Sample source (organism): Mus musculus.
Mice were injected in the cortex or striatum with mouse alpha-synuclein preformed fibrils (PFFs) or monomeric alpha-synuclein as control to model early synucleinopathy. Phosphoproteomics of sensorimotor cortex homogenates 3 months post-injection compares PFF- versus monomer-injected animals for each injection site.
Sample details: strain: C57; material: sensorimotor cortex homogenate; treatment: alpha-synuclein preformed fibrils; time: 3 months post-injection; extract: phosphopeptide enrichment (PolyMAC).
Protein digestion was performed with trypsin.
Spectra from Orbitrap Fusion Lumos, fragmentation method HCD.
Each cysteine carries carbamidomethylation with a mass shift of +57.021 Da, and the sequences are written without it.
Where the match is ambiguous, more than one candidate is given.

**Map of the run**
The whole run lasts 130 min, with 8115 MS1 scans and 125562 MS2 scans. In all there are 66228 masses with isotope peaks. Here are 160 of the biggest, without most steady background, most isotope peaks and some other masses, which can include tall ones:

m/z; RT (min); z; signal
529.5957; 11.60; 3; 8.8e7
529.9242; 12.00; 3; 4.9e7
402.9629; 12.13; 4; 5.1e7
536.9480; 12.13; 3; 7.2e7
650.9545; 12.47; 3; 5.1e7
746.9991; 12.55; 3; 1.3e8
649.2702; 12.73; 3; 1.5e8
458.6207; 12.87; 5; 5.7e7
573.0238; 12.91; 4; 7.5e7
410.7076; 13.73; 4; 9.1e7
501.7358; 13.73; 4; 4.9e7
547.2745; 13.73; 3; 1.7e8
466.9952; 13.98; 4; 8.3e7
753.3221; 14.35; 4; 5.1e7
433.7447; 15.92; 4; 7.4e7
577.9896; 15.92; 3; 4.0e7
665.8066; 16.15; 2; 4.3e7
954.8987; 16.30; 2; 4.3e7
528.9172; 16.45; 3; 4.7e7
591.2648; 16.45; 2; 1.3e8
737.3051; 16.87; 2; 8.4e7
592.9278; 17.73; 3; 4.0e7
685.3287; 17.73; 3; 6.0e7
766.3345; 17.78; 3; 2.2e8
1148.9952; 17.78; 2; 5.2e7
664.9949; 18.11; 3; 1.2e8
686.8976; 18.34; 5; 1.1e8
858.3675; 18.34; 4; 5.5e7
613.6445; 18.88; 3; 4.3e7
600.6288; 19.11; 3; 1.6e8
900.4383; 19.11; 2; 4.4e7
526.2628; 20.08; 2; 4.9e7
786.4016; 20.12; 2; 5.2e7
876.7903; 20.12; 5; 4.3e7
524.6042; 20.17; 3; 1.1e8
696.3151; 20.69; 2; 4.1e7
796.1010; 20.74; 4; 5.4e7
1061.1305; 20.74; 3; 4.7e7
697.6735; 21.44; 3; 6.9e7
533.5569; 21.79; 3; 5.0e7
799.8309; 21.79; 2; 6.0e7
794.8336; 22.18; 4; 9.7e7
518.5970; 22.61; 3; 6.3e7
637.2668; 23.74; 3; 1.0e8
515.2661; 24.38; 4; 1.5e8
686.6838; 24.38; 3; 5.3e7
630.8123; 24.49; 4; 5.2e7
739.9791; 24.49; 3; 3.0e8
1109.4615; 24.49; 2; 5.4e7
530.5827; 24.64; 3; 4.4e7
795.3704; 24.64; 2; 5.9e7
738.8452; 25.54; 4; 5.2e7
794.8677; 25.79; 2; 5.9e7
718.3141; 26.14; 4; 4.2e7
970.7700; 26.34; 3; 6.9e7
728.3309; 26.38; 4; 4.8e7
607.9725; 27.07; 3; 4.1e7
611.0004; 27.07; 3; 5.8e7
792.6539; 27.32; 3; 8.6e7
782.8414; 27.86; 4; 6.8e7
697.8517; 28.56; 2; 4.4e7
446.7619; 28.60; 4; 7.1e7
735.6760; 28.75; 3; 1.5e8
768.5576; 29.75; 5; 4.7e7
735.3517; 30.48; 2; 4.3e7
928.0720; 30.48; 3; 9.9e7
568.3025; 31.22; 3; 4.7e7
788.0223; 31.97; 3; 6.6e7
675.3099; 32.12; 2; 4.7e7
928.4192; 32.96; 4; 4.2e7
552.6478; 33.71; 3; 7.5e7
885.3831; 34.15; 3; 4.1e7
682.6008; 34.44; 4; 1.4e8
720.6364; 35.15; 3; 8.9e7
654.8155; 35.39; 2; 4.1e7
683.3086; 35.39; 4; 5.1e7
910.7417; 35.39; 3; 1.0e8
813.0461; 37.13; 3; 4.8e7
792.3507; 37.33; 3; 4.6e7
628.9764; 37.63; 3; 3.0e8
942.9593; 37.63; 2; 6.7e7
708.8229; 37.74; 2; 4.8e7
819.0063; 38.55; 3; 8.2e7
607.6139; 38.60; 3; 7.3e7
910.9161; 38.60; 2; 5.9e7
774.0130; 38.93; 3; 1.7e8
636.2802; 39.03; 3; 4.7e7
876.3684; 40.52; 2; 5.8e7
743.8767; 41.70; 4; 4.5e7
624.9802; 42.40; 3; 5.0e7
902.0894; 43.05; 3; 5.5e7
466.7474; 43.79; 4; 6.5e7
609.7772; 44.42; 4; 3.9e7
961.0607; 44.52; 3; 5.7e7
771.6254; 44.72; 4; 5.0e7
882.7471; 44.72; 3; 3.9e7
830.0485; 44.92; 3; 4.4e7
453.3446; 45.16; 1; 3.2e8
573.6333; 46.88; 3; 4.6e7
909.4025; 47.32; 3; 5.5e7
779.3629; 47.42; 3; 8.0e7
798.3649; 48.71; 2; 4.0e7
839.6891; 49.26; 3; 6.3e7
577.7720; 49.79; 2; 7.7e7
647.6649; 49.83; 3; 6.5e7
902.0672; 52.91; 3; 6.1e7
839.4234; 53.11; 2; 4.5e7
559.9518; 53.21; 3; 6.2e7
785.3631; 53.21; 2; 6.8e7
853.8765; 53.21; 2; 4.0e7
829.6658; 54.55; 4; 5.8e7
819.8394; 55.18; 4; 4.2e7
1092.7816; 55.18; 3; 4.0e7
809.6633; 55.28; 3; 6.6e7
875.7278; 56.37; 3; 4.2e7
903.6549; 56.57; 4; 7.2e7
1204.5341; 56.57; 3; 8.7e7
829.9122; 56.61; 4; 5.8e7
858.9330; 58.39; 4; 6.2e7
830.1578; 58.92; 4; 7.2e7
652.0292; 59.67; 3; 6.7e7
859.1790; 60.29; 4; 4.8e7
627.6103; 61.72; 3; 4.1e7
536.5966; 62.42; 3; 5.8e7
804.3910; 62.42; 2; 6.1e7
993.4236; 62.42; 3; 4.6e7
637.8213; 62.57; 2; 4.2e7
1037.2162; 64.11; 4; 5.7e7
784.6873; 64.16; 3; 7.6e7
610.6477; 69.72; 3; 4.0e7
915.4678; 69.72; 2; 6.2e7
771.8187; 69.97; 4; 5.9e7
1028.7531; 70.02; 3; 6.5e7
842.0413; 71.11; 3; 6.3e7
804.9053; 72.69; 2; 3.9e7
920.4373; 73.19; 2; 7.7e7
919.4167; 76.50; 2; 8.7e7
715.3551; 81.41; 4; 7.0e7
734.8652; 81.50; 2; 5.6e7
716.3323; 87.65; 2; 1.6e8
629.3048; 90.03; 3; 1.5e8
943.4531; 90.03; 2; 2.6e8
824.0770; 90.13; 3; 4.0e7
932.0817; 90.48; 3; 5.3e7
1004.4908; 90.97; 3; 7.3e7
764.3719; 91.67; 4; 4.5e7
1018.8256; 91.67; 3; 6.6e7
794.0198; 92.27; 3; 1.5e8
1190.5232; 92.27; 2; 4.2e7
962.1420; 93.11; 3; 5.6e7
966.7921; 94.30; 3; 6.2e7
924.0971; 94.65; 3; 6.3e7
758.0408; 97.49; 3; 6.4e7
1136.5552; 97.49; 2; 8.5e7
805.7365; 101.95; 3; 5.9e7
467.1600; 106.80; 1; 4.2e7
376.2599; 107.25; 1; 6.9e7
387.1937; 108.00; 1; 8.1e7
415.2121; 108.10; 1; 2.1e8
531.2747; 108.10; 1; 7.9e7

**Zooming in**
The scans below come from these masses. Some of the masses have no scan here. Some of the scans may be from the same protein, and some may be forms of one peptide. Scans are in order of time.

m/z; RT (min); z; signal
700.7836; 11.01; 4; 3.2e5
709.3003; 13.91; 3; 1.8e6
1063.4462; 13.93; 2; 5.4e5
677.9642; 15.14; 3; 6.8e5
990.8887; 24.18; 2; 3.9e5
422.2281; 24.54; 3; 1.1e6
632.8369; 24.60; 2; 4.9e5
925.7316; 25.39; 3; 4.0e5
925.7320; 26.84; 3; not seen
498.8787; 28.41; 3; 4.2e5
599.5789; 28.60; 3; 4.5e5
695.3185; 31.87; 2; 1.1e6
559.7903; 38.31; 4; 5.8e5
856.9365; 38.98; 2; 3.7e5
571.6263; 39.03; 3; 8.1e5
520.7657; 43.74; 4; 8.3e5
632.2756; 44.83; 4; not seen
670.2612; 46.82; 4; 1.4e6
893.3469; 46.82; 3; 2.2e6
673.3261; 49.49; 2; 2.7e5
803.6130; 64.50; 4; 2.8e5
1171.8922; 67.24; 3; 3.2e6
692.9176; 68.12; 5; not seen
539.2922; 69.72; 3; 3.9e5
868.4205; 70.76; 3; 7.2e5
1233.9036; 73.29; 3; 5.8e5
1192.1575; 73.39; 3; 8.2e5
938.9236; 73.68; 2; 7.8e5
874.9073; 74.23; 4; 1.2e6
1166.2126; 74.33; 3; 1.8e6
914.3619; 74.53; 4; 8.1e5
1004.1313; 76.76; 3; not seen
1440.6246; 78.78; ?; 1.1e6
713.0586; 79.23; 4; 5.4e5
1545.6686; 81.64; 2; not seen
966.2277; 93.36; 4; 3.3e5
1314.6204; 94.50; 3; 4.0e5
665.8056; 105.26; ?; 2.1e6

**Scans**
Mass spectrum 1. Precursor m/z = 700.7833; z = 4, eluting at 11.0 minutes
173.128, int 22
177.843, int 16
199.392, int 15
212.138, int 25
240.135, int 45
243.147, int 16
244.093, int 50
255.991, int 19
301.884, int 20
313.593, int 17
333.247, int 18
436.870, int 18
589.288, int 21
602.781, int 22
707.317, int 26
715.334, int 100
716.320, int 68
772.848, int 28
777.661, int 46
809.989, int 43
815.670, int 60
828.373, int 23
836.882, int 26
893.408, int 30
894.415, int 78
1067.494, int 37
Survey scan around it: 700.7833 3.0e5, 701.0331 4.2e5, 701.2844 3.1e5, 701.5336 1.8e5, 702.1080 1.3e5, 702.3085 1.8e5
Best hit: GS(ph)LDSDNDDEKDPQHSSNATHHADK 60%; else GSLDS(ph)DNDDEKDPQHSSNATHHADK 30%
Positional isomers that this scan does not fully resolve.
Interpreted peaks for the leading candidate: 715.334 y13^2+; 240.135 b3-H3PO4; 1067.494 y10; 893.408 y8; 772.848 y14^2+; 836.882 y15^2+; 828.373 y15-NH3^2+; 602.781 y11^2+; 589.288 y5-H2O

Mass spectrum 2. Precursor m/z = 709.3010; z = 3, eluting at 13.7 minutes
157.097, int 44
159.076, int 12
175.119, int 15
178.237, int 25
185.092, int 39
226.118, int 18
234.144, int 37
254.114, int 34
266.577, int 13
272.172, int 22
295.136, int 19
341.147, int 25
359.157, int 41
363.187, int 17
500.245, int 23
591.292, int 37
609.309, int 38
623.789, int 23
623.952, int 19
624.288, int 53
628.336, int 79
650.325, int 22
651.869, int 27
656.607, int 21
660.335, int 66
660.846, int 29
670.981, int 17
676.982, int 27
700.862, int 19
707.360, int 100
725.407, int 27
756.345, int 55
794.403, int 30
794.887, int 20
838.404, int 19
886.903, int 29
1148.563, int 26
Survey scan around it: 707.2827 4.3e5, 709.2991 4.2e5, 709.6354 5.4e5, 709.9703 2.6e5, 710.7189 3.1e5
Best hit: GTPSSSPVS(ph)PQES(ph)PKHESK 95%
Interpreted peaks: 628.336 y5; 756.345 y13-H3PO4^2+; 359.157 int. PSSS; 234.144 y2; 794.403 y7-H3PO4; 886.903 y16-H3PO4^2+; 1148.563 y10-H3PO4; 500.245 y4; 656.607 y17^3+; 363.187 y3; 159.076 b2

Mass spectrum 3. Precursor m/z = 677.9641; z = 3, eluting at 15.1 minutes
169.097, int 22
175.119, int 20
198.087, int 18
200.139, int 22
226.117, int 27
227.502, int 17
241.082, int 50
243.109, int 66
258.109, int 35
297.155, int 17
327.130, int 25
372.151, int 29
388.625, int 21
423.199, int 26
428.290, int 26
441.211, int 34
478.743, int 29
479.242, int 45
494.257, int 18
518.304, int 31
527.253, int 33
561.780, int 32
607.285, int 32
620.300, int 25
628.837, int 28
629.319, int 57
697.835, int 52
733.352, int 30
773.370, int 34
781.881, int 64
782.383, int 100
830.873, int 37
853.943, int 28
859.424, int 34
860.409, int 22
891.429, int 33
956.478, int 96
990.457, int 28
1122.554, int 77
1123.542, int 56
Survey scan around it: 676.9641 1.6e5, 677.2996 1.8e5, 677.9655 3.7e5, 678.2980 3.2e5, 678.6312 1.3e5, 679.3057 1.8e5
Best hit: GGQEPAGAGSPS(ph)PPEDRNTK 90%
Interpreted peaks: 782.383 y16-H3PO4^2+ isotope; 956.478 y8; 1122.554 y10-H3PO4; 243.109 b3; 781.881 y16-H3PO4^2+; 697.835 y14-H3PO4^2+; 830.873 y16^2+; 441.211 int. PAGAGS; 859.424 y7; 561.780 y10-H3PO4^2+; 518.304 y4; 733.352 y15-H3PO4^2+; 372.151 b4; 478.743 y8^2+; 226.117 int. PAG; 297.155 int. PAGA

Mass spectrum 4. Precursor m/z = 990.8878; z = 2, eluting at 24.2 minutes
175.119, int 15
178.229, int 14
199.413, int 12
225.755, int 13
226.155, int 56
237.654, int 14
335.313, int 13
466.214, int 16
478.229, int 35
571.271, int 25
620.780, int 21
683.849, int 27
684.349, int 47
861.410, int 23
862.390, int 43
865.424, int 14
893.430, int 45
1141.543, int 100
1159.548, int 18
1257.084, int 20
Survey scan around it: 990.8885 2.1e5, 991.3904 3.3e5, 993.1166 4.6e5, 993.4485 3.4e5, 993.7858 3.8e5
Best hit: S(ph)M(ox)SDPKPLS(ph)PTADESSR 55%; else SM(ox)S(ph)DPKPLS(ph)PTADESSR 35%
Positional isomers that this scan does not fully resolve.
Interpreted peaks for the leading candidate: 1141.543 y11-H3PO4; 226.155 int. PK; 862.390 y8; 478.229 y4; 683.849 y13-H3PO4^2+; 571.271 y11-H3PO4^2+; 466.214 y9-H3PO4^2+; 175.119 y1

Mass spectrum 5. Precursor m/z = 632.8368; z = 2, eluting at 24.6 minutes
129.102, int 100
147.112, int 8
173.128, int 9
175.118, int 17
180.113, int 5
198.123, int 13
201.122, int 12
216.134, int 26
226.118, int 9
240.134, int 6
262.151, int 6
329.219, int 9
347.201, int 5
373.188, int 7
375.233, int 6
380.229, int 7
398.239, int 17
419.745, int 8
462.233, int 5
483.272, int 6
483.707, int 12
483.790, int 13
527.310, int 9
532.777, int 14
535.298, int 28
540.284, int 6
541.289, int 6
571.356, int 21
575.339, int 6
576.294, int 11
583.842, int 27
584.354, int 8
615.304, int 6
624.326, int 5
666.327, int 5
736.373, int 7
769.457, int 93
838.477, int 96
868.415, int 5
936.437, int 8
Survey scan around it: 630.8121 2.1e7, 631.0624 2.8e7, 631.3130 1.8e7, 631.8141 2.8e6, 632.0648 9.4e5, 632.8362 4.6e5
Best hit: LSKS(ph)PTPVLSR 99%
Interpreted peaks: 838.477 y8-H3PO4; 769.457 y7; 583.842 p-H3PO4^2+; 216.134 int. SK; 571.356 y5; 398.239 b4-H3PO4; 175.118 y1; 532.777 y9^2+; 198.123 int. SK-H2O; 483.790 y9-H3PO4^2+; 201.122 b2; 576.294 y10^2+; 527.310 y10-H3PO4^2+; 329.219 b3; 173.128 a2; 419.745 y8-H3PO4^2+; 375.233 y3; 262.151 y2; 347.201 b7-H3PO4^2+; 624.326 p-NH3^2+

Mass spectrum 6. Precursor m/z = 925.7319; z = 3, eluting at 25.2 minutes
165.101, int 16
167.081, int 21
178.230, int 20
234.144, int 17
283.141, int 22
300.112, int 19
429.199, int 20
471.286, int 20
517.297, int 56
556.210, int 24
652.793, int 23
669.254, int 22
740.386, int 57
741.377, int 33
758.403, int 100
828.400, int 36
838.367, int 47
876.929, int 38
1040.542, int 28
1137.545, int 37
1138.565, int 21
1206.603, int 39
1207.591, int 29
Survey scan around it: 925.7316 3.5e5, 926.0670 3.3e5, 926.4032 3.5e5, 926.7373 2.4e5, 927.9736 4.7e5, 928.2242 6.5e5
Best hit: GAHAHSGPTSAGSS(ph)SVPS(ph)PGQPGSPSVSK 5%; else GAHAHSGPTSAGSSS(ph)VPS(ph)PGQPGSPSVSK 5%; else GAHAHSGPTS(ph)AGSSSVPS(ph)PGQPGSPSVSK 5%; else GAHAHSGPTSAGSSS(ph)VPSPGQPGS(ph)PSVSK 5%; else another sequence or form 80%
Positional isomers that this scan does not fully resolve.
Interpreted peaks for the leading candidate: 758.403 y8; 740.386 y8-H2O; 517.297 y5; 1206.603 y13-H3PO4; 741.377 y8-NH3; 1040.542 y11; 652.793 y13^2+; 283.141 int. PGQ; 234.144 y2

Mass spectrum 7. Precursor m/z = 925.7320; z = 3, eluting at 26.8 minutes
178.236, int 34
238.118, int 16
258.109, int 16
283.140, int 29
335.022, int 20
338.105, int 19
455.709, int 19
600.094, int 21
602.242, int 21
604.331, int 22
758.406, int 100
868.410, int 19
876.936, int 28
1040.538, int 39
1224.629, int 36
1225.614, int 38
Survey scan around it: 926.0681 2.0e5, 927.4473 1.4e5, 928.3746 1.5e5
Best hit: no peptide assigned

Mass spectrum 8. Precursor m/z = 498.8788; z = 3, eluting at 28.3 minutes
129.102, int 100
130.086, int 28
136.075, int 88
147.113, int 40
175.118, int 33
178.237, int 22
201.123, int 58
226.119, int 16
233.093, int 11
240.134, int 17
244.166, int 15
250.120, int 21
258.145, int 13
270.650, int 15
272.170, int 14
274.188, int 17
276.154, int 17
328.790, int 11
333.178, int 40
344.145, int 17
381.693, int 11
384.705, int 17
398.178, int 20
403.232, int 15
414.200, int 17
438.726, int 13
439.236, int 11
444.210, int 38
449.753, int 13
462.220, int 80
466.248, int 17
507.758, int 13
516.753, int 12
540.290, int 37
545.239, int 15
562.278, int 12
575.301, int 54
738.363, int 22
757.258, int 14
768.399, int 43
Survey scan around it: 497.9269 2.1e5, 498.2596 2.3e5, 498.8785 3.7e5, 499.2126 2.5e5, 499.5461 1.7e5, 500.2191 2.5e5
Best hit: SKS(ph)EMNYIEGEK 55%; else S(ph)KSEMNYIEGEK 40%
Positional isomers that this scan does not fully resolve.
Interpreted peaks for the leading candidate: 129.102 y1-H2O; 136.075 immonium Y; 462.220 y4; 575.301 y5; 147.113 y1; 333.178 y3; 444.210 y4-H2O; 130.086 y1-NH3; 738.363 y6; 414.200 b4-H3PO4; 276.154 y2; 545.239 b5-H3PO4; 757.258 b6; 258.145 y2-H2O

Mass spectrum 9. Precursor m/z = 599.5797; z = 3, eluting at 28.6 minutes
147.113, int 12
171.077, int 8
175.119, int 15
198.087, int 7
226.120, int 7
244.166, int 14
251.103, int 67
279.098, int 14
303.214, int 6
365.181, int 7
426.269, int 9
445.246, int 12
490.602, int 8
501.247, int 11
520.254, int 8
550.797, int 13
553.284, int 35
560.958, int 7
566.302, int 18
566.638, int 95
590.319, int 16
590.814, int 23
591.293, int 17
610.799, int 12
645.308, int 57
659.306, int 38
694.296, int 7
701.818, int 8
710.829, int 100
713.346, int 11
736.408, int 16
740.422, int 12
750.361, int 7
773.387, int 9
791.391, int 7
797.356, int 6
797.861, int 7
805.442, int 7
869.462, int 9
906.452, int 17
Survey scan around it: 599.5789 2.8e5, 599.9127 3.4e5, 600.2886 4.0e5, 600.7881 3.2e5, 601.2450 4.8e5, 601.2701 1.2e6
Best hit: DYMS(ph)DSEVSSTRPSR 90%
Interpreted peaks: 710.829 y13-H3PO4^2+; 251.103 a2; 645.308 y12-H3PO4^2+; 553.284 y10^2+; 175.119 y1; 279.098 b2; 445.246 y8^2+; 610.799 y11^2+; 773.387 y7-NH3; 694.296 y12^2+

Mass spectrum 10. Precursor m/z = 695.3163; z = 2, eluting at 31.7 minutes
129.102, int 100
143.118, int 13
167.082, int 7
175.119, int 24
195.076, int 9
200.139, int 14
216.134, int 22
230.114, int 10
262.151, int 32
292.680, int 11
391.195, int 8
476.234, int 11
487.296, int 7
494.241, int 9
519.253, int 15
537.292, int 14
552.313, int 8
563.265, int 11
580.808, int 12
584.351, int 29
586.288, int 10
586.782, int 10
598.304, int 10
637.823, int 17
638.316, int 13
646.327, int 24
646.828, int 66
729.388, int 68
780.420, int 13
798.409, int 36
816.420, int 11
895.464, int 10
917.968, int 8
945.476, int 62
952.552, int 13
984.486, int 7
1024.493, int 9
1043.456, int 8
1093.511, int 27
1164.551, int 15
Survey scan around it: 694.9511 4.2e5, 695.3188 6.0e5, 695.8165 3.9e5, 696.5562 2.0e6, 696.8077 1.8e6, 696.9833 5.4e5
Best hit: MSKFS(ph)PIQESR 99%
Interpreted peaks: 729.388 y6; 945.476 y8-H3PO4; 798.409 y7-H3PO4; 262.151 y2; 175.119 y1; 646.327 p-H3PO4^2+; 216.134 int. SK; 519.253 y4; 537.292 y9-H3PO4^2+; 580.808 y10-H3PO4^2+; 563.265 b5-H3PO4; 476.234 b4-H2O; 494.241 b4; 391.195 y3; 1043.456 y8

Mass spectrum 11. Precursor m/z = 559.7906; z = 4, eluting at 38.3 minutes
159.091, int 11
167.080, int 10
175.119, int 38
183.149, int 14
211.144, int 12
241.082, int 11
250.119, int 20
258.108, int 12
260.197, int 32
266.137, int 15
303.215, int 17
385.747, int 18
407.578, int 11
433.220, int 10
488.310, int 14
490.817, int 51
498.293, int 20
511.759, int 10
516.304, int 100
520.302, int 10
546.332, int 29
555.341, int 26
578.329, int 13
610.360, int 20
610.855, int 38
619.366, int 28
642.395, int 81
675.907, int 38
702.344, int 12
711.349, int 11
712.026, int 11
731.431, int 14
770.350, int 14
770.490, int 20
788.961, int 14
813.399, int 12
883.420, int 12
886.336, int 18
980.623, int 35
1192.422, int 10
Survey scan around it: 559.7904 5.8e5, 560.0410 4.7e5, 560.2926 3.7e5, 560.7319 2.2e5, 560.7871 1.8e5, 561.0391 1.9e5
Best hit: NYKSS(ph)PEIQEPIKPLEKR 65%; else NY(ph)KSSPEIQEPIKPLEKR 15%; else NYKS(ph)SPEIQEPIKPLEKR 15%
Positional isomers that this scan does not fully resolve.
Interpreted peaks for the leading candidate: 642.395 y5; 490.817 y8^2+; 610.855 y10-NH3^2+; 175.119 y1; 675.907 y11^2+; 980.623 y8; 546.332 y9-H2O^2+; 619.366 y10^2+; 555.341 y9^2+; 770.490 y6; 610.360 y10-H2O^2+; 250.119 a2; 886.336 b7; 385.747 y6^2+; 303.215 y2; 183.149 int. PI-CO; 788.961 y13^2+; 731.431 y12-H2O^2+; 258.108 int. QE; 211.144 int. PI

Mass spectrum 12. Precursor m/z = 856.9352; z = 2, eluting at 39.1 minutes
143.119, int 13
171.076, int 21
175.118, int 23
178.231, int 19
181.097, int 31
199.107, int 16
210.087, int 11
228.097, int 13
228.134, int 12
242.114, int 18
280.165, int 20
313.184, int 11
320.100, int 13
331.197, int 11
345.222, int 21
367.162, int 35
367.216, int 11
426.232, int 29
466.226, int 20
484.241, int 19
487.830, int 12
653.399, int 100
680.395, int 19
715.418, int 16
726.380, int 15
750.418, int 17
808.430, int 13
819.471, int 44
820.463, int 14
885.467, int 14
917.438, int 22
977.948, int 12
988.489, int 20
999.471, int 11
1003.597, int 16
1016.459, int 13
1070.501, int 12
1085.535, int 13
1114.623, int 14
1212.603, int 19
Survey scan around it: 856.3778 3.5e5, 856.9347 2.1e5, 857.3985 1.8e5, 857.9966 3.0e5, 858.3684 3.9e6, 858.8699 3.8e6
Best hit: ADPTVQLAPS(ph)PPKSPK 90%
Interpreted peaks: 653.399 y6; 819.471 y8-H3PO4; 367.162 b4-H2O; 181.097 int. PT-H2O; 426.232 int. PTVQ; 466.226 b5-H2O; 988.489 y9; 484.241 b5; 1212.603 y11-NH3; 199.107 int. PT; 1003.597 y10-H3PO4; 228.134 int. VQ; 313.184 y3-H2O; 331.197 y3

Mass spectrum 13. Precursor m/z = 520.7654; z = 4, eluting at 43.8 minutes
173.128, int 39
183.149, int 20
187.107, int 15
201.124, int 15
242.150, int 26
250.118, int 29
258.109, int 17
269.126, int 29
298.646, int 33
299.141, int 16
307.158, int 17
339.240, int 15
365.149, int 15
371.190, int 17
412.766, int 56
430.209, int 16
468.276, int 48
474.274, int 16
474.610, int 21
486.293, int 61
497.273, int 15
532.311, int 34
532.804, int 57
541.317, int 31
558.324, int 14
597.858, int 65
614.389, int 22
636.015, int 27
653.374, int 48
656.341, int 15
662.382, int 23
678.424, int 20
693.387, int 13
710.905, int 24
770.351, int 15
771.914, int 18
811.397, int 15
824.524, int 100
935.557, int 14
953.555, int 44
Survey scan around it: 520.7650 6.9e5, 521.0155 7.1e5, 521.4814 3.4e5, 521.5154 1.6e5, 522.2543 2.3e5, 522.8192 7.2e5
Best hit: NYKSS(ph)PEIQEPIKPLEK 70%; else NYKS(ph)SPEIQEPIKPLEK 15%; else NY(ph)KSSPEIQEPIKPLEK 10%
Positional isomers that this scan does not fully resolve.
Interpreted peaks for the leading candidate: 824.524 y7; 597.858 y10^2+; 486.293 y4; 532.804 y9-NH3^2+; 412.766 y7^2+; 653.374 y11-H2O^2+; 532.311 y9-H2O^2+; 541.317 y9^2+; 250.118 a2; 242.150 int. IQ; 710.905 y12^2+; 662.382 y11^2+; 614.389 y5; 474.610 y12^3+ isotope; 678.424 int. PIKPLE; 258.109 int. QE; 474.274 y12^3+; 339.240 int. PIK; 935.557 y8-H2O

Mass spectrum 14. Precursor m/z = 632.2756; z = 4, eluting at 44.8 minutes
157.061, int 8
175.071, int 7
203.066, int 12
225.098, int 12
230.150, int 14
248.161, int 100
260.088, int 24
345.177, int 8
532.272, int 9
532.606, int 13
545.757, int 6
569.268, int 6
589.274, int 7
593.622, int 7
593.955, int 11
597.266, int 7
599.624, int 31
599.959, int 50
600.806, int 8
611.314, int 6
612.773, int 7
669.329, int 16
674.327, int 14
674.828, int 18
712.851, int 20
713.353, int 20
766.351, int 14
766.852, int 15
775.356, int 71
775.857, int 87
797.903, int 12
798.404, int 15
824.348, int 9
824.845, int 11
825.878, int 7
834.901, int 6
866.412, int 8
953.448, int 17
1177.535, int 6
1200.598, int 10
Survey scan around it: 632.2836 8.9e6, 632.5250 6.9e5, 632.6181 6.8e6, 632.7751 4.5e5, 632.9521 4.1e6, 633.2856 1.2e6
Best hit: DPSEGSGPIGGHTRS(ph)PAQRSSS(ph)AK 10%; else DPSEGSGPIGGHTRSPAQRSS(ph)S(ph)AK 10%; else DPSEGSGPIGGHTRSPAQRS(ph)SS(ph)AK 5%; else another sequence or form 75%
Positional isomers that this scan does not fully resolve.
Interpreted peaks for the leading candidate: 674.828 b14^2+; 669.329 y12-H3PO4^2+; 766.852 y14-H3PO4^2+ isotope; 766.351 y14-H3PO4^2+

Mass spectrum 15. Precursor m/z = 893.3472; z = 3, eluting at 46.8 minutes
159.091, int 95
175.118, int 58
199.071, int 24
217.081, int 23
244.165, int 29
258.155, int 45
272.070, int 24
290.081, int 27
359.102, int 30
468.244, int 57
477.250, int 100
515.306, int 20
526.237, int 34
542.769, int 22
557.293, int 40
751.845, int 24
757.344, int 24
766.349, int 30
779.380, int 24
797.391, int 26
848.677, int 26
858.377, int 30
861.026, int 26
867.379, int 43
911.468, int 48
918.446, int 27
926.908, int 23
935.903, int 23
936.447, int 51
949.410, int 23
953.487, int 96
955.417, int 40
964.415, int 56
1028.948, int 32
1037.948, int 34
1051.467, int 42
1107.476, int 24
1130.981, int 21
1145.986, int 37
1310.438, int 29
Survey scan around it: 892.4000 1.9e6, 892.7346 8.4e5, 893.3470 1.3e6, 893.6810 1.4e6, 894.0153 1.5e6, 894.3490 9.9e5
Best hit: ECSEFGHSDTCWMPGQSS(ph)PSRR 90%; else ECSEFGHSDTCWMPGQS(ph)SPSRR 10%
Positional isomers that this scan does not fully resolve.
Interpreted peaks for the leading candidate: 477.250 y9-H3PO4^2+; 953.487 y9-H3PO4; 159.091 immonium W; 175.118 y1; 964.415 y17-H3PO4^2+; 258.155 y4^2+; 867.379 y15-H3PO4^2+; 1051.467 y9; 1145.986 y20-H3PO4^2+; 1037.948 y18-H3PO4^2+; 526.237 y9^2+; 766.349 y13-H3PO4^2+; 359.102 b3-H2O; 1310.438 b11; 290.081 b2; 272.070 b2-H2O; 199.071 int. SE-H2O; 935.903 y16-H3PO4^2+; 217.081 int. SE; 542.769 y10-H3PO4^2+; 515.306 y4

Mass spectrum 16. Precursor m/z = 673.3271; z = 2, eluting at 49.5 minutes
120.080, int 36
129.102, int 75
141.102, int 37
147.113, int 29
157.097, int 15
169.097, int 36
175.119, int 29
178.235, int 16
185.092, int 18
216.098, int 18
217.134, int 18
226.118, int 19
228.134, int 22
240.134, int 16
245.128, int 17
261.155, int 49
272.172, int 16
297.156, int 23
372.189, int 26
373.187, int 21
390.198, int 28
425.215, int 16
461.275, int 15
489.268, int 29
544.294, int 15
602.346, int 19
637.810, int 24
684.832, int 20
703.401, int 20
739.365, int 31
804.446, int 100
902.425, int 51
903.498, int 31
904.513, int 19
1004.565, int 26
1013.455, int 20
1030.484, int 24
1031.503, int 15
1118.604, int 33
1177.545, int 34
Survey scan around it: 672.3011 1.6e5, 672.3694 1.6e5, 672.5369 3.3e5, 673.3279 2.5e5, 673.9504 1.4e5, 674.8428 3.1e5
Best hit: APFQYSEGFTAK 99%
Interpreted peaks: 129.102 y1-H2O; 902.425 y8; 141.102 a2; 120.080 immonium F; 169.097 b2; 1177.545 y10; 739.365 y7; 147.113 y1; 1030.484 y9; 637.810 y11^2+; 373.187 int. PFQ; 1013.455 y9-NH3
Likely also present: AGVNTVTTLVENK/2 at m/z 673.37, with 228.134 b3; 261.155 y2; 390.198 y3; 489.268 y4; 703.401 y6; 804.446 y7; 1004.565 y9; 1118.604 y10

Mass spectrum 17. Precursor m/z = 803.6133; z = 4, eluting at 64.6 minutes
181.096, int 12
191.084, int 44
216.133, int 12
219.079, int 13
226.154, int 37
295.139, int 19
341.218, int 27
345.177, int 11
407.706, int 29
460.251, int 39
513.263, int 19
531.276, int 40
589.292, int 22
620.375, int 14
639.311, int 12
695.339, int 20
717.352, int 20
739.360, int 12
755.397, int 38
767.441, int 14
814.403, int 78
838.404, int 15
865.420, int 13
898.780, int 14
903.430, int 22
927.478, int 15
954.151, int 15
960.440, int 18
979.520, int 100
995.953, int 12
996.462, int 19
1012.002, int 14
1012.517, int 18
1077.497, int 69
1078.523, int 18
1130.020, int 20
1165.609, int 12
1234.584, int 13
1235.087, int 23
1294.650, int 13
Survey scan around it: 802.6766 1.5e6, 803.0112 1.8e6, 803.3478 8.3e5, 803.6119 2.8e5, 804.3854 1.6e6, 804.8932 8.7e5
Best hit: SMSDPKPLS(ph)PTADESSRAPFQYSEGFTAK 55%; else another sequence or form 45%
Interpreted peaks: 191.084 a2; 1235.087 y23-H3PO4^2+ isotope; 996.462 y18^2+ isotope; 960.440 y17^2+; 838.404 y15^2+; 1234.584 y23-H3PO4^2+; 219.079 b2; 739.360 y7; 995.953 y18^2+

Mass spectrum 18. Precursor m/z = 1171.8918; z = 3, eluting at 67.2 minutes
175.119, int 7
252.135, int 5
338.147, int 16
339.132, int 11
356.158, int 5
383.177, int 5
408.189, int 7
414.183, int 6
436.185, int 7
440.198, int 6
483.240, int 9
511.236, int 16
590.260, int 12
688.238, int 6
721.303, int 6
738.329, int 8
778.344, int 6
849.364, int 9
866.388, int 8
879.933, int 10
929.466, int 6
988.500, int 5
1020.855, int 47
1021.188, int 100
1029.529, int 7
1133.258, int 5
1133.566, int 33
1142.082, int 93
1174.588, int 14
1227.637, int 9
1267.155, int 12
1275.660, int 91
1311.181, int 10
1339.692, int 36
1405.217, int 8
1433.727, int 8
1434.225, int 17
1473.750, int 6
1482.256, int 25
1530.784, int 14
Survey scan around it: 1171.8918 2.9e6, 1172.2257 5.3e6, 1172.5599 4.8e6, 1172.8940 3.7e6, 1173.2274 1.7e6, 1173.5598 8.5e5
Best hit: QSGT(ph)PPGMGAPGIPGASIVGGAGGREPSTTSGGGQLNR 55%; else QS(ph)GTPPGMGAPGIPGASIVGGAGGREPSTTSGGGQLNR 35%
Positional isomers that this scan does not fully resolve.
Interpreted peaks for the leading candidate: 1142.082 y25^2+; 1275.660 y28^2+; 1339.692 y30^2+; 1133.566 y25-NH3^2+; 1482.256 y33^2+; 1434.225 y32^2+ isotope; 511.236 int. PPGMGA; 1530.784 y34^2+; 1174.588 y12; 1267.155 y28-NH3^2+; 1311.181 y29^2+; 879.933 y19^2+; 1433.727 y32^2+; 866.388 b10-H3PO4; 738.329 b8-H3PO4; 1405.217 y31^2+; 175.119 y1; 1029.529 y22^2+; 414.183 int. PGMGA; 929.466 y20^2+; 688.238 b7-NH3; 1473.750 y33-NH3^2+; 440.198 int. PPGMG; 383.177 int. PPGM; 252.135 int. PPG; 356.158 b4-H3PO4

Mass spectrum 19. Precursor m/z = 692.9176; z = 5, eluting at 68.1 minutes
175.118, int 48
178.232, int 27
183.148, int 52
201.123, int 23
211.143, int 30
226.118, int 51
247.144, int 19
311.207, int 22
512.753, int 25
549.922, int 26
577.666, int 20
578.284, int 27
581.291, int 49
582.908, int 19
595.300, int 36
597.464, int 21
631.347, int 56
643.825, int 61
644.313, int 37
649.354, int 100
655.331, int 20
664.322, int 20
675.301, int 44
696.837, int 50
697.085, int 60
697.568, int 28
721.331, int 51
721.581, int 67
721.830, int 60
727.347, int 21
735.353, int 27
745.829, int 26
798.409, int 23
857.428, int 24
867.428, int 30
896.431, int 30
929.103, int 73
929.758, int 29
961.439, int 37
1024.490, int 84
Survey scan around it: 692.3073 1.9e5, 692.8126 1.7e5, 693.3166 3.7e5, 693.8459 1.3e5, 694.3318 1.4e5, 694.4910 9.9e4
Best hit: AAAGPLPPIS(ph)ADTRDQFGS(ph)SHSLPEVQQHMR 10%; else AAAGPLPPIS(ph)ADTRDQFGSS(ph)HSLPEVQQHMR 10%; else AAAGPLPPISADTRDQFGS(ph)S(ph)HSLPEVQQHMR 10%; else AAAGPLPPISADTRDQFGS(ph)SHS(ph)LPEVQQHMR 5%; else another sequence or form 65%
Positional isomers that this scan does not fully resolve.
Interpreted peaks for the leading candidate: 1024.490 y8; 175.118 y1; 512.753 y8^2+; 798.409 y6

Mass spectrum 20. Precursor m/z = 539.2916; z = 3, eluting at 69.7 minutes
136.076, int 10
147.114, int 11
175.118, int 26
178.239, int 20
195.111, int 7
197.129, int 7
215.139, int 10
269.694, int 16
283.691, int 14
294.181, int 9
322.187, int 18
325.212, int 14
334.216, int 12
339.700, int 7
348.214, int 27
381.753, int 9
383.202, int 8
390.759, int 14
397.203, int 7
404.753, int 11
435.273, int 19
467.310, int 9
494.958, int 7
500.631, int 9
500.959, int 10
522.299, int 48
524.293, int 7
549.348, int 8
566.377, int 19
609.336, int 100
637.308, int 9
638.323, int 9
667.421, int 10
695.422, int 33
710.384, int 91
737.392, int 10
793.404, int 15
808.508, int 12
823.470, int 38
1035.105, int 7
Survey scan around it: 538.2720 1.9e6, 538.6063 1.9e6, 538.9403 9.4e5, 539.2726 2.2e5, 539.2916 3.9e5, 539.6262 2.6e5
Best hit: KRLS(ph)VELTSSLFR 99%
Interpreted peaks: 609.336 y5; 710.384 y6; 522.299 y4; 823.470 y7; 695.422 b6-H3PO4; 348.214 b6-H3PO4^2+; 175.118 y1; 566.377 b5-H3PO4; 435.273 y3; 322.187 y2; 793.404 b6; 283.691 b5-H3PO4^2+; 808.508 b7-H3PO4; 404.753 b7-H3PO4^2+; 215.139 int. LT; 467.310 b4-H3PO4; 197.129 int. LT-H2O; 397.203 b6^2+

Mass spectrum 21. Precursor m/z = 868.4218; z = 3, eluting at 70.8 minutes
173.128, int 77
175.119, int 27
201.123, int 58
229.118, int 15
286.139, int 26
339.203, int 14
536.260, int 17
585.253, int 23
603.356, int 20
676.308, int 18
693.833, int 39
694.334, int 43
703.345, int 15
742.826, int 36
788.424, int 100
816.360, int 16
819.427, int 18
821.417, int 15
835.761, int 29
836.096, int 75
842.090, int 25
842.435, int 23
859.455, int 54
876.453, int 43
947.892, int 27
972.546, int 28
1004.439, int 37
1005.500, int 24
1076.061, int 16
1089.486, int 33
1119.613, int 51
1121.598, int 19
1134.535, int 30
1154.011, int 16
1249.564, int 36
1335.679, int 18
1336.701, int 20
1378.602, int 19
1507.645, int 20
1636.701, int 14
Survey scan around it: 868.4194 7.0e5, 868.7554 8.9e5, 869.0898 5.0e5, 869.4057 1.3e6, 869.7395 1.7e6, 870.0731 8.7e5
Best hit: T(ph)TETRRSQEVTDFLAPLQTSSR 35%; else TTETRRS(ph)QEVTDFLAPLQTSSR 20%; else TT(ph)ETRRSQEVTDFLAPLQTSSR 20%; else TTET(ph)RRSQEVTDFLAPLQTSSR 15%
Positional isomers that this scan does not fully resolve.
Interpreted peaks for the leading candidate: 788.424 y7; 836.096 p-H3PO4^3+ isotope; 859.455 y8; 1119.613 y10; 694.334 b12-H3PO4^2+ isotope; 693.833 b12-H3PO4^2+; 742.826 b12^2+; 835.761 p-H3PO4^3+; 972.546 y9; 175.119 y1; 842.435 y8-NH3; 585.253 b9^2+; 676.308 b11-H2O^2+; 1335.679 y12; 536.260 b9-H3PO4^2+; 816.360 b13^2+; 339.203 int. PLQ
Likely also present: SIVEGIIEEEEEDEEGSESVNKR/3 at m/z 869.41, with 201.123 b2; 603.356 y5; 819.427 y7; 876.453 y8; 1005.500 y9; 1134.535 y10; 1249.564 y11; 1378.602 y12; 1507.645 y13; 1636.701 y14

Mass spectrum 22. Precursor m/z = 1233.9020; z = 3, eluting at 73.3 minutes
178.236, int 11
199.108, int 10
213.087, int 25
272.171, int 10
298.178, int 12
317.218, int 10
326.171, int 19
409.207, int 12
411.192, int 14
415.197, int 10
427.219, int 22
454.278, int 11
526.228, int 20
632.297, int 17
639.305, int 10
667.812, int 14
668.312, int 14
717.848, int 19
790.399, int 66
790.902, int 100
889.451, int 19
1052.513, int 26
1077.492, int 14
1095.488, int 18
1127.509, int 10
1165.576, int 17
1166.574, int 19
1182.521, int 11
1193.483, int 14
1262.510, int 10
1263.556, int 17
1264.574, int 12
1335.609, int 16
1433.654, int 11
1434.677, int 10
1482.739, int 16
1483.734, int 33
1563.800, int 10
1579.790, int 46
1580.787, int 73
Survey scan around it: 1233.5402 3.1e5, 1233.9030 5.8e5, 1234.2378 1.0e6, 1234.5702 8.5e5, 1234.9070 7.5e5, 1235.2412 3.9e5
Best hit: S(ph)PSANSPQSSAVSPTPDITSEPPGYIYSSNFHAVK 45%; else SPSANS(ph)PQSSAVSPTPDITSEPPGYIYSSNFHAVK 30%; else SPS(ph)ANSPQSSAVSPTPDITSEPPGYIYSSNFHAVK 5%; else another sequence or form 20%
Positional isomers that this scan does not fully resolve.
Interpreted peaks for the leading candidate: 790.902 y14^2+ isotope; 1580.787 y14 isotope; 790.399 y14^2+; 1579.790 y14; 1052.513 y9; 427.219 int. TPDI; 526.228 b6-H3PO4; 889.451 y8; 326.171 int. PDI; 1482.739 y13; 1193.483 b12; 454.278 y4; 317.218 y3; 1262.510 b13-H2O; 415.197 int. PPGY

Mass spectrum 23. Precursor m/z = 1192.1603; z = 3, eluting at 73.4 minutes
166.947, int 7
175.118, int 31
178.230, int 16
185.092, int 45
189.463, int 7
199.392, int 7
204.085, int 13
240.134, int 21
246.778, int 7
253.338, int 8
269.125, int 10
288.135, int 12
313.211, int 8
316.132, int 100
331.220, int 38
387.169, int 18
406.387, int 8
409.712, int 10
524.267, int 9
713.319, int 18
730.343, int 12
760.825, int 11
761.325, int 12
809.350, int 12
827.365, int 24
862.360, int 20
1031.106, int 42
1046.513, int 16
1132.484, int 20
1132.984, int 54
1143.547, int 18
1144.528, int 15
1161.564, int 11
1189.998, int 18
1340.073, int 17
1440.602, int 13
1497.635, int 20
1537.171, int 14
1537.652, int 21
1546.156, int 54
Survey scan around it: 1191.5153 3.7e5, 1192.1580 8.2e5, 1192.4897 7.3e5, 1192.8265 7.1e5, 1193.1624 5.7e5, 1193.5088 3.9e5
Best hit: (ac)-AAMAPGGGGSGSGVNPFLS(ph)DSDEDDDEVAATEDRR 50%; else (ac)-AAMAPGGGGSGSGVNPFLSDS(ph)DEDDDEVAATEDRR 35%; else another sequence or form 15%
Positional isomers that this scan does not fully resolve.
Interpreted peaks for the leading candidate: 316.132 b3; 1132.984 y20-H3PO4^2+ isotope; 185.092 b2; 331.220 y2; 175.118 y1; 1132.484 y20-H3PO4^2+; 1143.547 y10-H2O; 387.169 b4; 1046.513 y9; 1144.528 y10-NH3; 730.343 y6-NH3; 761.325 y13^2+ isotope; 288.135 a3; 760.825 y13^2+; 269.125 int. PGGG; 409.712 y7^2+; 313.211 y2-H2O

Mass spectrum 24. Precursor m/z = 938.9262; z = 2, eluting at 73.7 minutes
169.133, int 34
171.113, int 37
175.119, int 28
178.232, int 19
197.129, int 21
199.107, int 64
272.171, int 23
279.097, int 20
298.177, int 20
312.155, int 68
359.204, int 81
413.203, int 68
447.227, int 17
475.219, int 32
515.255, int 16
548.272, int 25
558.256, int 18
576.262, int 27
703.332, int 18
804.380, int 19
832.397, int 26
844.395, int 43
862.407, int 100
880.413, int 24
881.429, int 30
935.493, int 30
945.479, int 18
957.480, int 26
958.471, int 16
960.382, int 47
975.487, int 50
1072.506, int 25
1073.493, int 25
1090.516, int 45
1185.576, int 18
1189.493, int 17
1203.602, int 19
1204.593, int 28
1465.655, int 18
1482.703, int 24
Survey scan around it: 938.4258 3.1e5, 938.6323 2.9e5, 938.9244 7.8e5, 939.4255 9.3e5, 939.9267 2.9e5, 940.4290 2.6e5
Best hit: TPVDYIDLPYSSS(ph)PSR 80%; else TPVDYIDLPYSS(ph)SPSR 15%
Positional isomers that this scan does not fully resolve.
Interpreted peaks for the leading candidate: 862.407 y8-H3PO4; 359.204 y3; 312.155 int. PVD; 413.203 b4; 199.107 b2; 975.487 y9-H3PO4; 960.382 y8; 1090.516 y10-H3PO4; 171.113 a2; 169.133 int. PV-CO; 475.219 int. PVDY; 175.119 y1; 576.262 b5; 548.272 a5; 197.129 int. PV; 298.177 b3; 279.097 int. DY; 1203.602 y11-H3PO4; 804.380 b7; 703.332 int. PVDYID; 558.256 b5-H2O; 515.255 y5-H3PO4

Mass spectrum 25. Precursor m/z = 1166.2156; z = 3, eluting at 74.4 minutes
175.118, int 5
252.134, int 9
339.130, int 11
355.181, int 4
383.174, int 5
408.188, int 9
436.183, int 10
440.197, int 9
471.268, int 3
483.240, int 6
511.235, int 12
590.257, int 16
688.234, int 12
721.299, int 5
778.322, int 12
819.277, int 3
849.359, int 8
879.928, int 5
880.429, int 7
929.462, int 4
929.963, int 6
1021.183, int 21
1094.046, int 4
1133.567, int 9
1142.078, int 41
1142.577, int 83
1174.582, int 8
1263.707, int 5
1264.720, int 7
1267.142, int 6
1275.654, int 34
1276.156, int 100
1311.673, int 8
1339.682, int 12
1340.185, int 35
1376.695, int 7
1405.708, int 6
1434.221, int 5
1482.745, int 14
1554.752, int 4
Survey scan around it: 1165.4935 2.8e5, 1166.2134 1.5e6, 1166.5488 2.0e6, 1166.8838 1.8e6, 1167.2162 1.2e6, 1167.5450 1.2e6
Best hit: (pyro)-QSGT(ph)PPGMGAPGIPGASIVGGAGGREPSTTSGGGQLNR 80%; else (pyro)-QS(ph)GTPPGMGAPGIPGASIVGGAGGREPSTTSGGGQLNR 10%
Positional isomers that this scan does not fully resolve.
Interpreted peaks for the leading candidate: 1276.156 y28^2+ isotope; 1142.577 y25^2+ isotope; 1142.078 y25^2+; 1340.185 y30^2+ isotope; 1275.654 y28^2+; 590.257 b7-H3PO4; 688.234 b7; 778.322 b9-H3PO4; 1339.682 y30^2+; 511.235 int. PPGMGA; 339.130 b4-H3PO4; 436.183 b5-H3PO4; 252.134 int. PPG; 440.197 int. PPGMG; 1174.582 y12; 849.359 b10-H3PO4; 880.429 y19^2+ isotope; 1267.142 y28-NH3^2+; 929.963 y20^2+ isotope; 879.928 y19^2+; 721.299 b8-H3PO4; 175.118 y1; 383.174 int. PPGM; 929.462 y20^2+; 819.277 b8

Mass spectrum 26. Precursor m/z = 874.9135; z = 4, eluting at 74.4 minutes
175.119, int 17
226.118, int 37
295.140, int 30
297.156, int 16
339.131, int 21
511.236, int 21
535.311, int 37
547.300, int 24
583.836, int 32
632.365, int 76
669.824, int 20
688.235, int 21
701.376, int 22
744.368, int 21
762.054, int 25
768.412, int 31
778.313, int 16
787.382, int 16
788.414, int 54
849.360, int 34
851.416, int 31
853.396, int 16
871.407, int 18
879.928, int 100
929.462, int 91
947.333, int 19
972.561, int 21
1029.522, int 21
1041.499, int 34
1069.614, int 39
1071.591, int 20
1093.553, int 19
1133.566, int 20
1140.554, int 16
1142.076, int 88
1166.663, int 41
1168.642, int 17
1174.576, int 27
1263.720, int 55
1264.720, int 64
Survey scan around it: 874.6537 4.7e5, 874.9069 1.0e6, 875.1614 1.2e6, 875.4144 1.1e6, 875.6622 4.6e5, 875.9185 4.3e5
Best hit: (pyro)-QSGT(ph)PPGMGAPGIPGASIVGGAGGREPSTTSGGGQLNR 65%; else (pyro)-QS(ph)GTPPGMGAPGIPGASIVGGAGGREPSTTSGGGQLNR 25%
Positional isomers that this scan does not fully resolve.
Interpreted peaks for the leading candidate: 879.928 y19^2+; 929.462 y20^2+; 1142.076 y25^2+; 226.118 int. GAP; 849.360 b10-H3PO4; 851.416 y18^2+; 1174.576 y12; 701.376 y7; 511.236 int. PPGMGA; 339.131 b4-H3PO4; 688.235 b7; 1029.522 y22^2+; 1133.566 y25-NH3^2+; 947.333 b10; 1093.553 y24^2+; 871.407 y19-NH3^2+; 175.119 y1; 778.313 b9-H3PO4; 787.382 y16^2+

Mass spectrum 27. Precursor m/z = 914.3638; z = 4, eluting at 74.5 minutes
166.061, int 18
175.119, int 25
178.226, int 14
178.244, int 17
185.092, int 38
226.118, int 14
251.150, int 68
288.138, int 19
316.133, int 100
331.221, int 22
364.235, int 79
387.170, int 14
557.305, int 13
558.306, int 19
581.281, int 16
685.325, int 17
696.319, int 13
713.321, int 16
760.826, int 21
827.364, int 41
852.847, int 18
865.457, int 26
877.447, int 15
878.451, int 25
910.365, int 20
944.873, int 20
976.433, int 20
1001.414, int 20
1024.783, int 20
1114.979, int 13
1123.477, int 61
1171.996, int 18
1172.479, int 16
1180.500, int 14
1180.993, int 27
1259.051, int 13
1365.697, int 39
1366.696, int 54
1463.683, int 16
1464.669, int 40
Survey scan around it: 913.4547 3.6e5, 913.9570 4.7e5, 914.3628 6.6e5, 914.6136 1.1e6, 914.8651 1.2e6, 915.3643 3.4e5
Best hit: (ac)-AAMAPGGGGSGSGVNPFLS(ph)DS(ph)DEDDDEVAATEDRR 65%; else (ac)-AAMAPGGGGS(ph)GSGVNPFLSDS(ph)DEDDDEVAATEDRR 10%; else (ac)-AAMAPGGGGSGS(ph)GVNPFLSDS(ph)DEDDDEVAATEDRR 10%
Positional isomers that this scan does not fully resolve.
Interpreted peaks for the leading candidate: 316.133 b3; 185.092 b2; 175.119 y1; 331.221 y2; 760.826 y13^2+; 910.365 y16-H3PO4^2+; 288.138 a3; 852.847 y15-H3PO4^2+; 581.281 y10^2+; 1172.479 y20-H3PO4^2+; 387.170 b4; 226.118 y5^3+

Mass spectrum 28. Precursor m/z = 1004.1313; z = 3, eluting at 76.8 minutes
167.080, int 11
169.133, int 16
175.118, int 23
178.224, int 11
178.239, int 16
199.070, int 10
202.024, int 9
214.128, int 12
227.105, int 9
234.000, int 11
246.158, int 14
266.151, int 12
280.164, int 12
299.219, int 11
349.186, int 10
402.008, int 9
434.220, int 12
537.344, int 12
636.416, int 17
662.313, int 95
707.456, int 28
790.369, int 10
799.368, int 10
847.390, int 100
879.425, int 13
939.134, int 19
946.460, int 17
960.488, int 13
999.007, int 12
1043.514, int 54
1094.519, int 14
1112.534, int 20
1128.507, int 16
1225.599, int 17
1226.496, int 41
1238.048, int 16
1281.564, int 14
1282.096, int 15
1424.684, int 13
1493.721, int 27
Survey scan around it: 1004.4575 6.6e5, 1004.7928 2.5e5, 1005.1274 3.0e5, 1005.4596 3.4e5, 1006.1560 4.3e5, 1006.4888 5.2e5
Best hit: GRIPIVAQNSEEES(ph)PLS(ph)PVGQPMGMAR 60%; else GRIPIVAQNS(ph)EEESPLS(ph)PVGQPMGMAR 25%; else another sequence or form 15%
Positional isomers that this scan does not fully resolve.
Interpreted peaks for the leading candidate: 847.390 y8; 662.313 y6; 1043.514 y10; 707.456 b7; 175.118 y1; 1112.534 y11-H3PO4; 636.416 b6; 946.460 y9; 1225.599 y12-H3PO4; 246.158 y2; 434.220 y4; 537.344 b5; 214.128 b2; 299.219 a3; 790.369 y7

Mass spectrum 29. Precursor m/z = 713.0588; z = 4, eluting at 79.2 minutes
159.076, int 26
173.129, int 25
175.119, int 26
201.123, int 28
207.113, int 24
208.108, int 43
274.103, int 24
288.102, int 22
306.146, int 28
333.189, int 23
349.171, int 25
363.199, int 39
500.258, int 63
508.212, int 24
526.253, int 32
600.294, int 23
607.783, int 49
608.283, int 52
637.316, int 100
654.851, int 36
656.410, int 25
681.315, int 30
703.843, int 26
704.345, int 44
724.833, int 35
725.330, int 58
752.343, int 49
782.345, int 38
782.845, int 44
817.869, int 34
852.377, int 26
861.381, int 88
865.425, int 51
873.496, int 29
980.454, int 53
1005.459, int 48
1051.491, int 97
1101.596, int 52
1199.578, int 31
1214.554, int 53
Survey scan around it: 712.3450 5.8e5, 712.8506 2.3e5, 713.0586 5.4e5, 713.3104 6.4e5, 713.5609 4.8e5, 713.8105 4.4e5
Best hit: SSMASS(ph)PISSISADSFYADIDHHTSR 50%; else SS(ph)MASSPISSISADSFYADIDHHTSR 15%; else SSMASSPIS(ph)SISADSFYADIDHHTSR 15%; else SSMAS(ph)SPISSISADSFYADIDHHTSR 10%; else another sequence or form 10%
Positional isomers that this scan does not fully resolve.
Interpreted peaks for the leading candidate: 637.316 y5; 1051.491 y9; 861.381 y15^2+; 500.258 y4; 725.330 y12^2+ isotope; 1214.554 y10; 980.454 y8; 608.283 y10^2+ isotope; 865.425 y7; 752.343 y6; 607.783 y10^2+; 782.845 y13^2+ isotope; 363.199 y3; 782.345 y13^2+; 724.833 y12^2+; 817.869 y14^2+; 526.253 y9^2+; 681.315 y11^2+; 201.123 int. IS; 175.119 y1; 852.377 y15-H2O^2+; 159.076 int. AS; 173.129 int. IS-CO; 274.103 int. SAD; 288.102 b3-H2O

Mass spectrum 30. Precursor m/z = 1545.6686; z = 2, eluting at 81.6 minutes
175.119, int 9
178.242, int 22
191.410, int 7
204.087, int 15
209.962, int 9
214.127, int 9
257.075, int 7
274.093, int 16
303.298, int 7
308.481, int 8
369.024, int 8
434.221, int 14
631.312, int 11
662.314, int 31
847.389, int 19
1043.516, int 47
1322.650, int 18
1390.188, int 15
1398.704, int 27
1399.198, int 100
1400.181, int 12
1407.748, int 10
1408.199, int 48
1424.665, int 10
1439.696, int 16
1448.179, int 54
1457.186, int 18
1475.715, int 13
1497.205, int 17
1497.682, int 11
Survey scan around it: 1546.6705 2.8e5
Best hit: GRIPIVAQNS(ph)EEES(ph)PLS(ph)PVGQPMGMAR 70%; else another sequence or form 30%
Interpreted peaks: 1043.516 y10; 662.314 y6; 847.389 y8; 1322.650 y13-H3PO4; 434.221 y4; 175.119 y1; 214.127 b2

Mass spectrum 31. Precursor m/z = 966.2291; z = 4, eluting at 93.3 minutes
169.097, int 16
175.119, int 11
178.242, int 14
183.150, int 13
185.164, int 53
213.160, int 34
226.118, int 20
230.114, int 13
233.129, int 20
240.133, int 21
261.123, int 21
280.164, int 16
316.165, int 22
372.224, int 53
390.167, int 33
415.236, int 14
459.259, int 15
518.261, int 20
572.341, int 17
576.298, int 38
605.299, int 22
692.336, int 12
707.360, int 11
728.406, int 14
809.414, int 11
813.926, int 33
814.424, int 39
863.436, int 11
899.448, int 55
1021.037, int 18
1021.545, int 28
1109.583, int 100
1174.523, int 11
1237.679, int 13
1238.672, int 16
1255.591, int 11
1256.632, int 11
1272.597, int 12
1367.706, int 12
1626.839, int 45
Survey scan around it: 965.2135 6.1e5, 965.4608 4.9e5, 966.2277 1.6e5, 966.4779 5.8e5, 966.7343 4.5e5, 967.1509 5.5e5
Best hit: VLYS(ph)PIS(ph)PLSPGHALEPAFVPYEKPLPDDISPQK 30%; else VLYS(ph)PISPLS(ph)PGHALEPAFVPYEKPLPDDISPQK 30%; else VLYSPIS(ph)PLS(ph)PGHALEPAFVPYEKPLPDDISPQK 25%; else another sequence or form 15%
Positional isomers that this scan does not fully resolve.
Interpreted peaks for the leading candidate: 1109.583 y10; 899.448 y8; 372.224 y3; 185.164 a2; 1626.839 y14; 814.424 y14^2+ isotope; 213.160 b2; 813.926 y14^2+; 390.167 int. PYE; 1021.545 y18^2+ isotope; 316.165 int. PAF; 261.123 int. PY; 233.129 int. PY-CO; 518.261 int. PYEK; 226.118 int. PQ; 1021.037 y18^2+; 572.341 y5; 1238.672 y11 isotope; 169.097 int. PA; 459.259 y4; 415.236 int. PAFV; 1237.679 y11

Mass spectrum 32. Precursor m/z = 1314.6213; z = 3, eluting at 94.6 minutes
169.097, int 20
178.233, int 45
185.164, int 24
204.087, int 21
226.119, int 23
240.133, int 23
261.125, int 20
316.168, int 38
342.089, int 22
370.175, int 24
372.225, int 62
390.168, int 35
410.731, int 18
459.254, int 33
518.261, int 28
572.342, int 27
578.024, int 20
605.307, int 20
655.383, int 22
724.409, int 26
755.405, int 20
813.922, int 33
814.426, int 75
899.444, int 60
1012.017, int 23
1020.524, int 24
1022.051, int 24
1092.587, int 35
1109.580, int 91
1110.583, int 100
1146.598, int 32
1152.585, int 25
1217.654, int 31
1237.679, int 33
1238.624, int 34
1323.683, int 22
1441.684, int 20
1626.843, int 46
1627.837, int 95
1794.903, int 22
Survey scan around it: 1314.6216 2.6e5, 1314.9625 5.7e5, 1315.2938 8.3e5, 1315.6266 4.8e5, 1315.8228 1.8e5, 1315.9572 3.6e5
Best hit: VLYS(ph)PIS(ph)PLS(ph)PGHALEPAFVPYEKPLPDDISPQK 50%; else another sequence or form 50%
Interpreted peaks: 1110.583 y10 isotope; 1109.580 y10; 372.225 y3; 899.444 y8; 1626.843 y14; 316.168 int. PAF; 390.168 int. PYE; 813.922 y14^2+; 1237.679 y11; 459.254 y4; 518.261 int. PYEK; 572.342 y5; 185.164 a2; 1012.017 y18-H2O^2+; 655.383 b6-H3PO4; 605.307 int. PGHALE

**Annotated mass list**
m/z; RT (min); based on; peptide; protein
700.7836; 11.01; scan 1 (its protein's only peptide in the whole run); GS(ph)LDSDNDDEKDPQHSSNATHHADK (site uncertain); Slc4a4 (rests on one peptide)
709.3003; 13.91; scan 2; GTPSSSPVS(ph)PQES(ph)PKHESK; Sorbs1
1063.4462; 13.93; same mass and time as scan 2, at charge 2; GTPSSSPVS(ph)PQES(ph)PKHESK; Sorbs1
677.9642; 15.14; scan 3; GGQEPAGAGSPS(ph)PPEDRNTK; Pcdh1
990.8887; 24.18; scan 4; S(ph)M(ox)SDPKPLS(ph)PTADESSR (site uncertain); Pclo
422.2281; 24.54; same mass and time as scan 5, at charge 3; LSKS(ph)PTPVLSR; Sorbs1
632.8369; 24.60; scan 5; LSKS(ph)PTPVLSR; Sorbs1
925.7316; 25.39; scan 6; GAHAHSGPTSAGSS(ph)SVPS(ph)PGQPGSPSVSK (only a guess); Pclo, if the peptide is right
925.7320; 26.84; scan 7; no label; -
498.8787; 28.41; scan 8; SKS(ph)EMNYIEGEK (site uncertain); Sorbs1
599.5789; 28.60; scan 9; DYMS(ph)DSEVSSTRPSR; Pclo
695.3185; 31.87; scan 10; MSKFS(ph)PIQESR; Pclo
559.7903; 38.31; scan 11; NYKSS(ph)PEIQEPIKPLEKR (site uncertain); Relch
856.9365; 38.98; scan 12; ADPTVQLAPS(ph)PPKSPK; Pclo
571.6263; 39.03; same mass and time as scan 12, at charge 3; ADPTVQLAPS(ph)PPKSPK; Pclo
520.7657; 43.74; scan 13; NYKSS(ph)PEIQEPIKPLEK (site uncertain); Relch
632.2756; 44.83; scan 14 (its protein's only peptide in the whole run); DPSEGSGPIGGHTRS(ph)PAQRSSS(ph)AK (only a guess); Maff, if the peptide is right (rests on one peptide)
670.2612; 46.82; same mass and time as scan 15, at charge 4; ECSEFGHSDTCWMPGQSS(ph)PSRR (site uncertain); Pcdh1
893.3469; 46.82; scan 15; ECSEFGHSDTCWMPGQSS(ph)PSRR (site uncertain); Pcdh1
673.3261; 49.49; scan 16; APFQYSEGFTAK; Pclo
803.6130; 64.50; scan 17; SMSDPKPLS(ph)PTADESSRAPFQYSEGFTAK (uncertain); Pclo, if the peptide is right
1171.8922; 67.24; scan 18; QSGT(ph)PPGMGAPGIPGASIVGGAGGREPSTTSGGGQLNR (site uncertain); Relch
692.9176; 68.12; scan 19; AAAGPLPPIS(ph)ADTRDQFGS(ph)SHSLPEVQQHMR (only a guess); Pclo, if the peptide is right
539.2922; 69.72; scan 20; KRLS(ph)VELTSSLFR; Ctnnb1
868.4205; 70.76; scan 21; T(ph)TETRRSQEVTDFLAPLQTSSR (site uncertain); Pclo
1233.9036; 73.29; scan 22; S(ph)PSANSPQSSAVSPTPDITSEPPGYIYSSNFHAVK (only a guess); Sorbs1, if the peptide is right
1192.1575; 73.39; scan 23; (ac)-AAMAPGGGGSGSGVNPFLS(ph)DSDEDDDEVAATEDRR (site uncertain); Relch
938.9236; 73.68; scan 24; TPVDYIDLPYSSS(ph)PSR (site uncertain); Sorbs1
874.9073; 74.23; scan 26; (pyro)-QSGT(ph)PPGMGAPGIPGASIVGGAGGREPSTTSGGGQLNR (site uncertain); Relch
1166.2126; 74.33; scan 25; (pyro)-QSGT(ph)PPGMGAPGIPGASIVGGAGGREPSTTSGGGQLNR (site uncertain); Relch
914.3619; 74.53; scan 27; (ac)-AAMAPGGGGSGSGVNPFLS(ph)DS(ph)DEDDDEVAATEDRR (site uncertain); Relch
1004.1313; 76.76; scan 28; GRIPIVAQNSEEES(ph)PLS(ph)PVGQPMGMAR (site uncertain); Pclo
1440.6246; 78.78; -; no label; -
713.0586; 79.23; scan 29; SSMASS(ph)PISSISADSFYADIDHHTSR (site uncertain); Pclo
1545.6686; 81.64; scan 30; GRIPIVAQNS(ph)EEES(ph)PLS(ph)PVGQPMGMAR (uncertain); Pclo, if the peptide is right
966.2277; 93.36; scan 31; VLYS(ph)PIS(ph)PLSPGHALEPAFVPYEKPLPDDISPQK (site uncertain); Pclo
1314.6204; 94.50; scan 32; VLYS(ph)PIS(ph)PLS(ph)PGHALEPAFVPYEKPLPDDISPQK (uncertain); Pclo, if the peptide is right
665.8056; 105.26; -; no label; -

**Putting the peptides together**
- Scans 2, 5, 8 and 24: 4 peptides of Sorbin and SH3 domain-containing protein 1 (Sorbs1, Q62417). These scans cover residues 50-68, 268-279, 704-714 and 1189-1204 of its 1290 residues. Scan 22 may belong here too.
- Scans 3 and 15: 2 peptides of Protocadherin 1 (Pcdh1, F7BJK1). These scans cover residues 962-983 and 1001-1020 of its 1077 residues.
- Scans 4, 9, 10, 12, 16, 21, 28, 29 and 31: 9 peptides of Protein piccolo (Pclo, Q9QYX7). These scans cover residues 3536-3585, 3608-3636, 3760-3774, 3947-3972, 4010-4031, 4128-4138 and 4277-4303 of its 5068 residues. Scans 6, 17, 19, 30 and 32 may belong here too.
- Scans 11, 13, 18, 23, 25, 26 and 27: 4 peptides of RAB11-binding protein RELCH (Relch, Q148V7). These scans cover residues 2-36, 140-177 and 240-257 of its 1216 residues.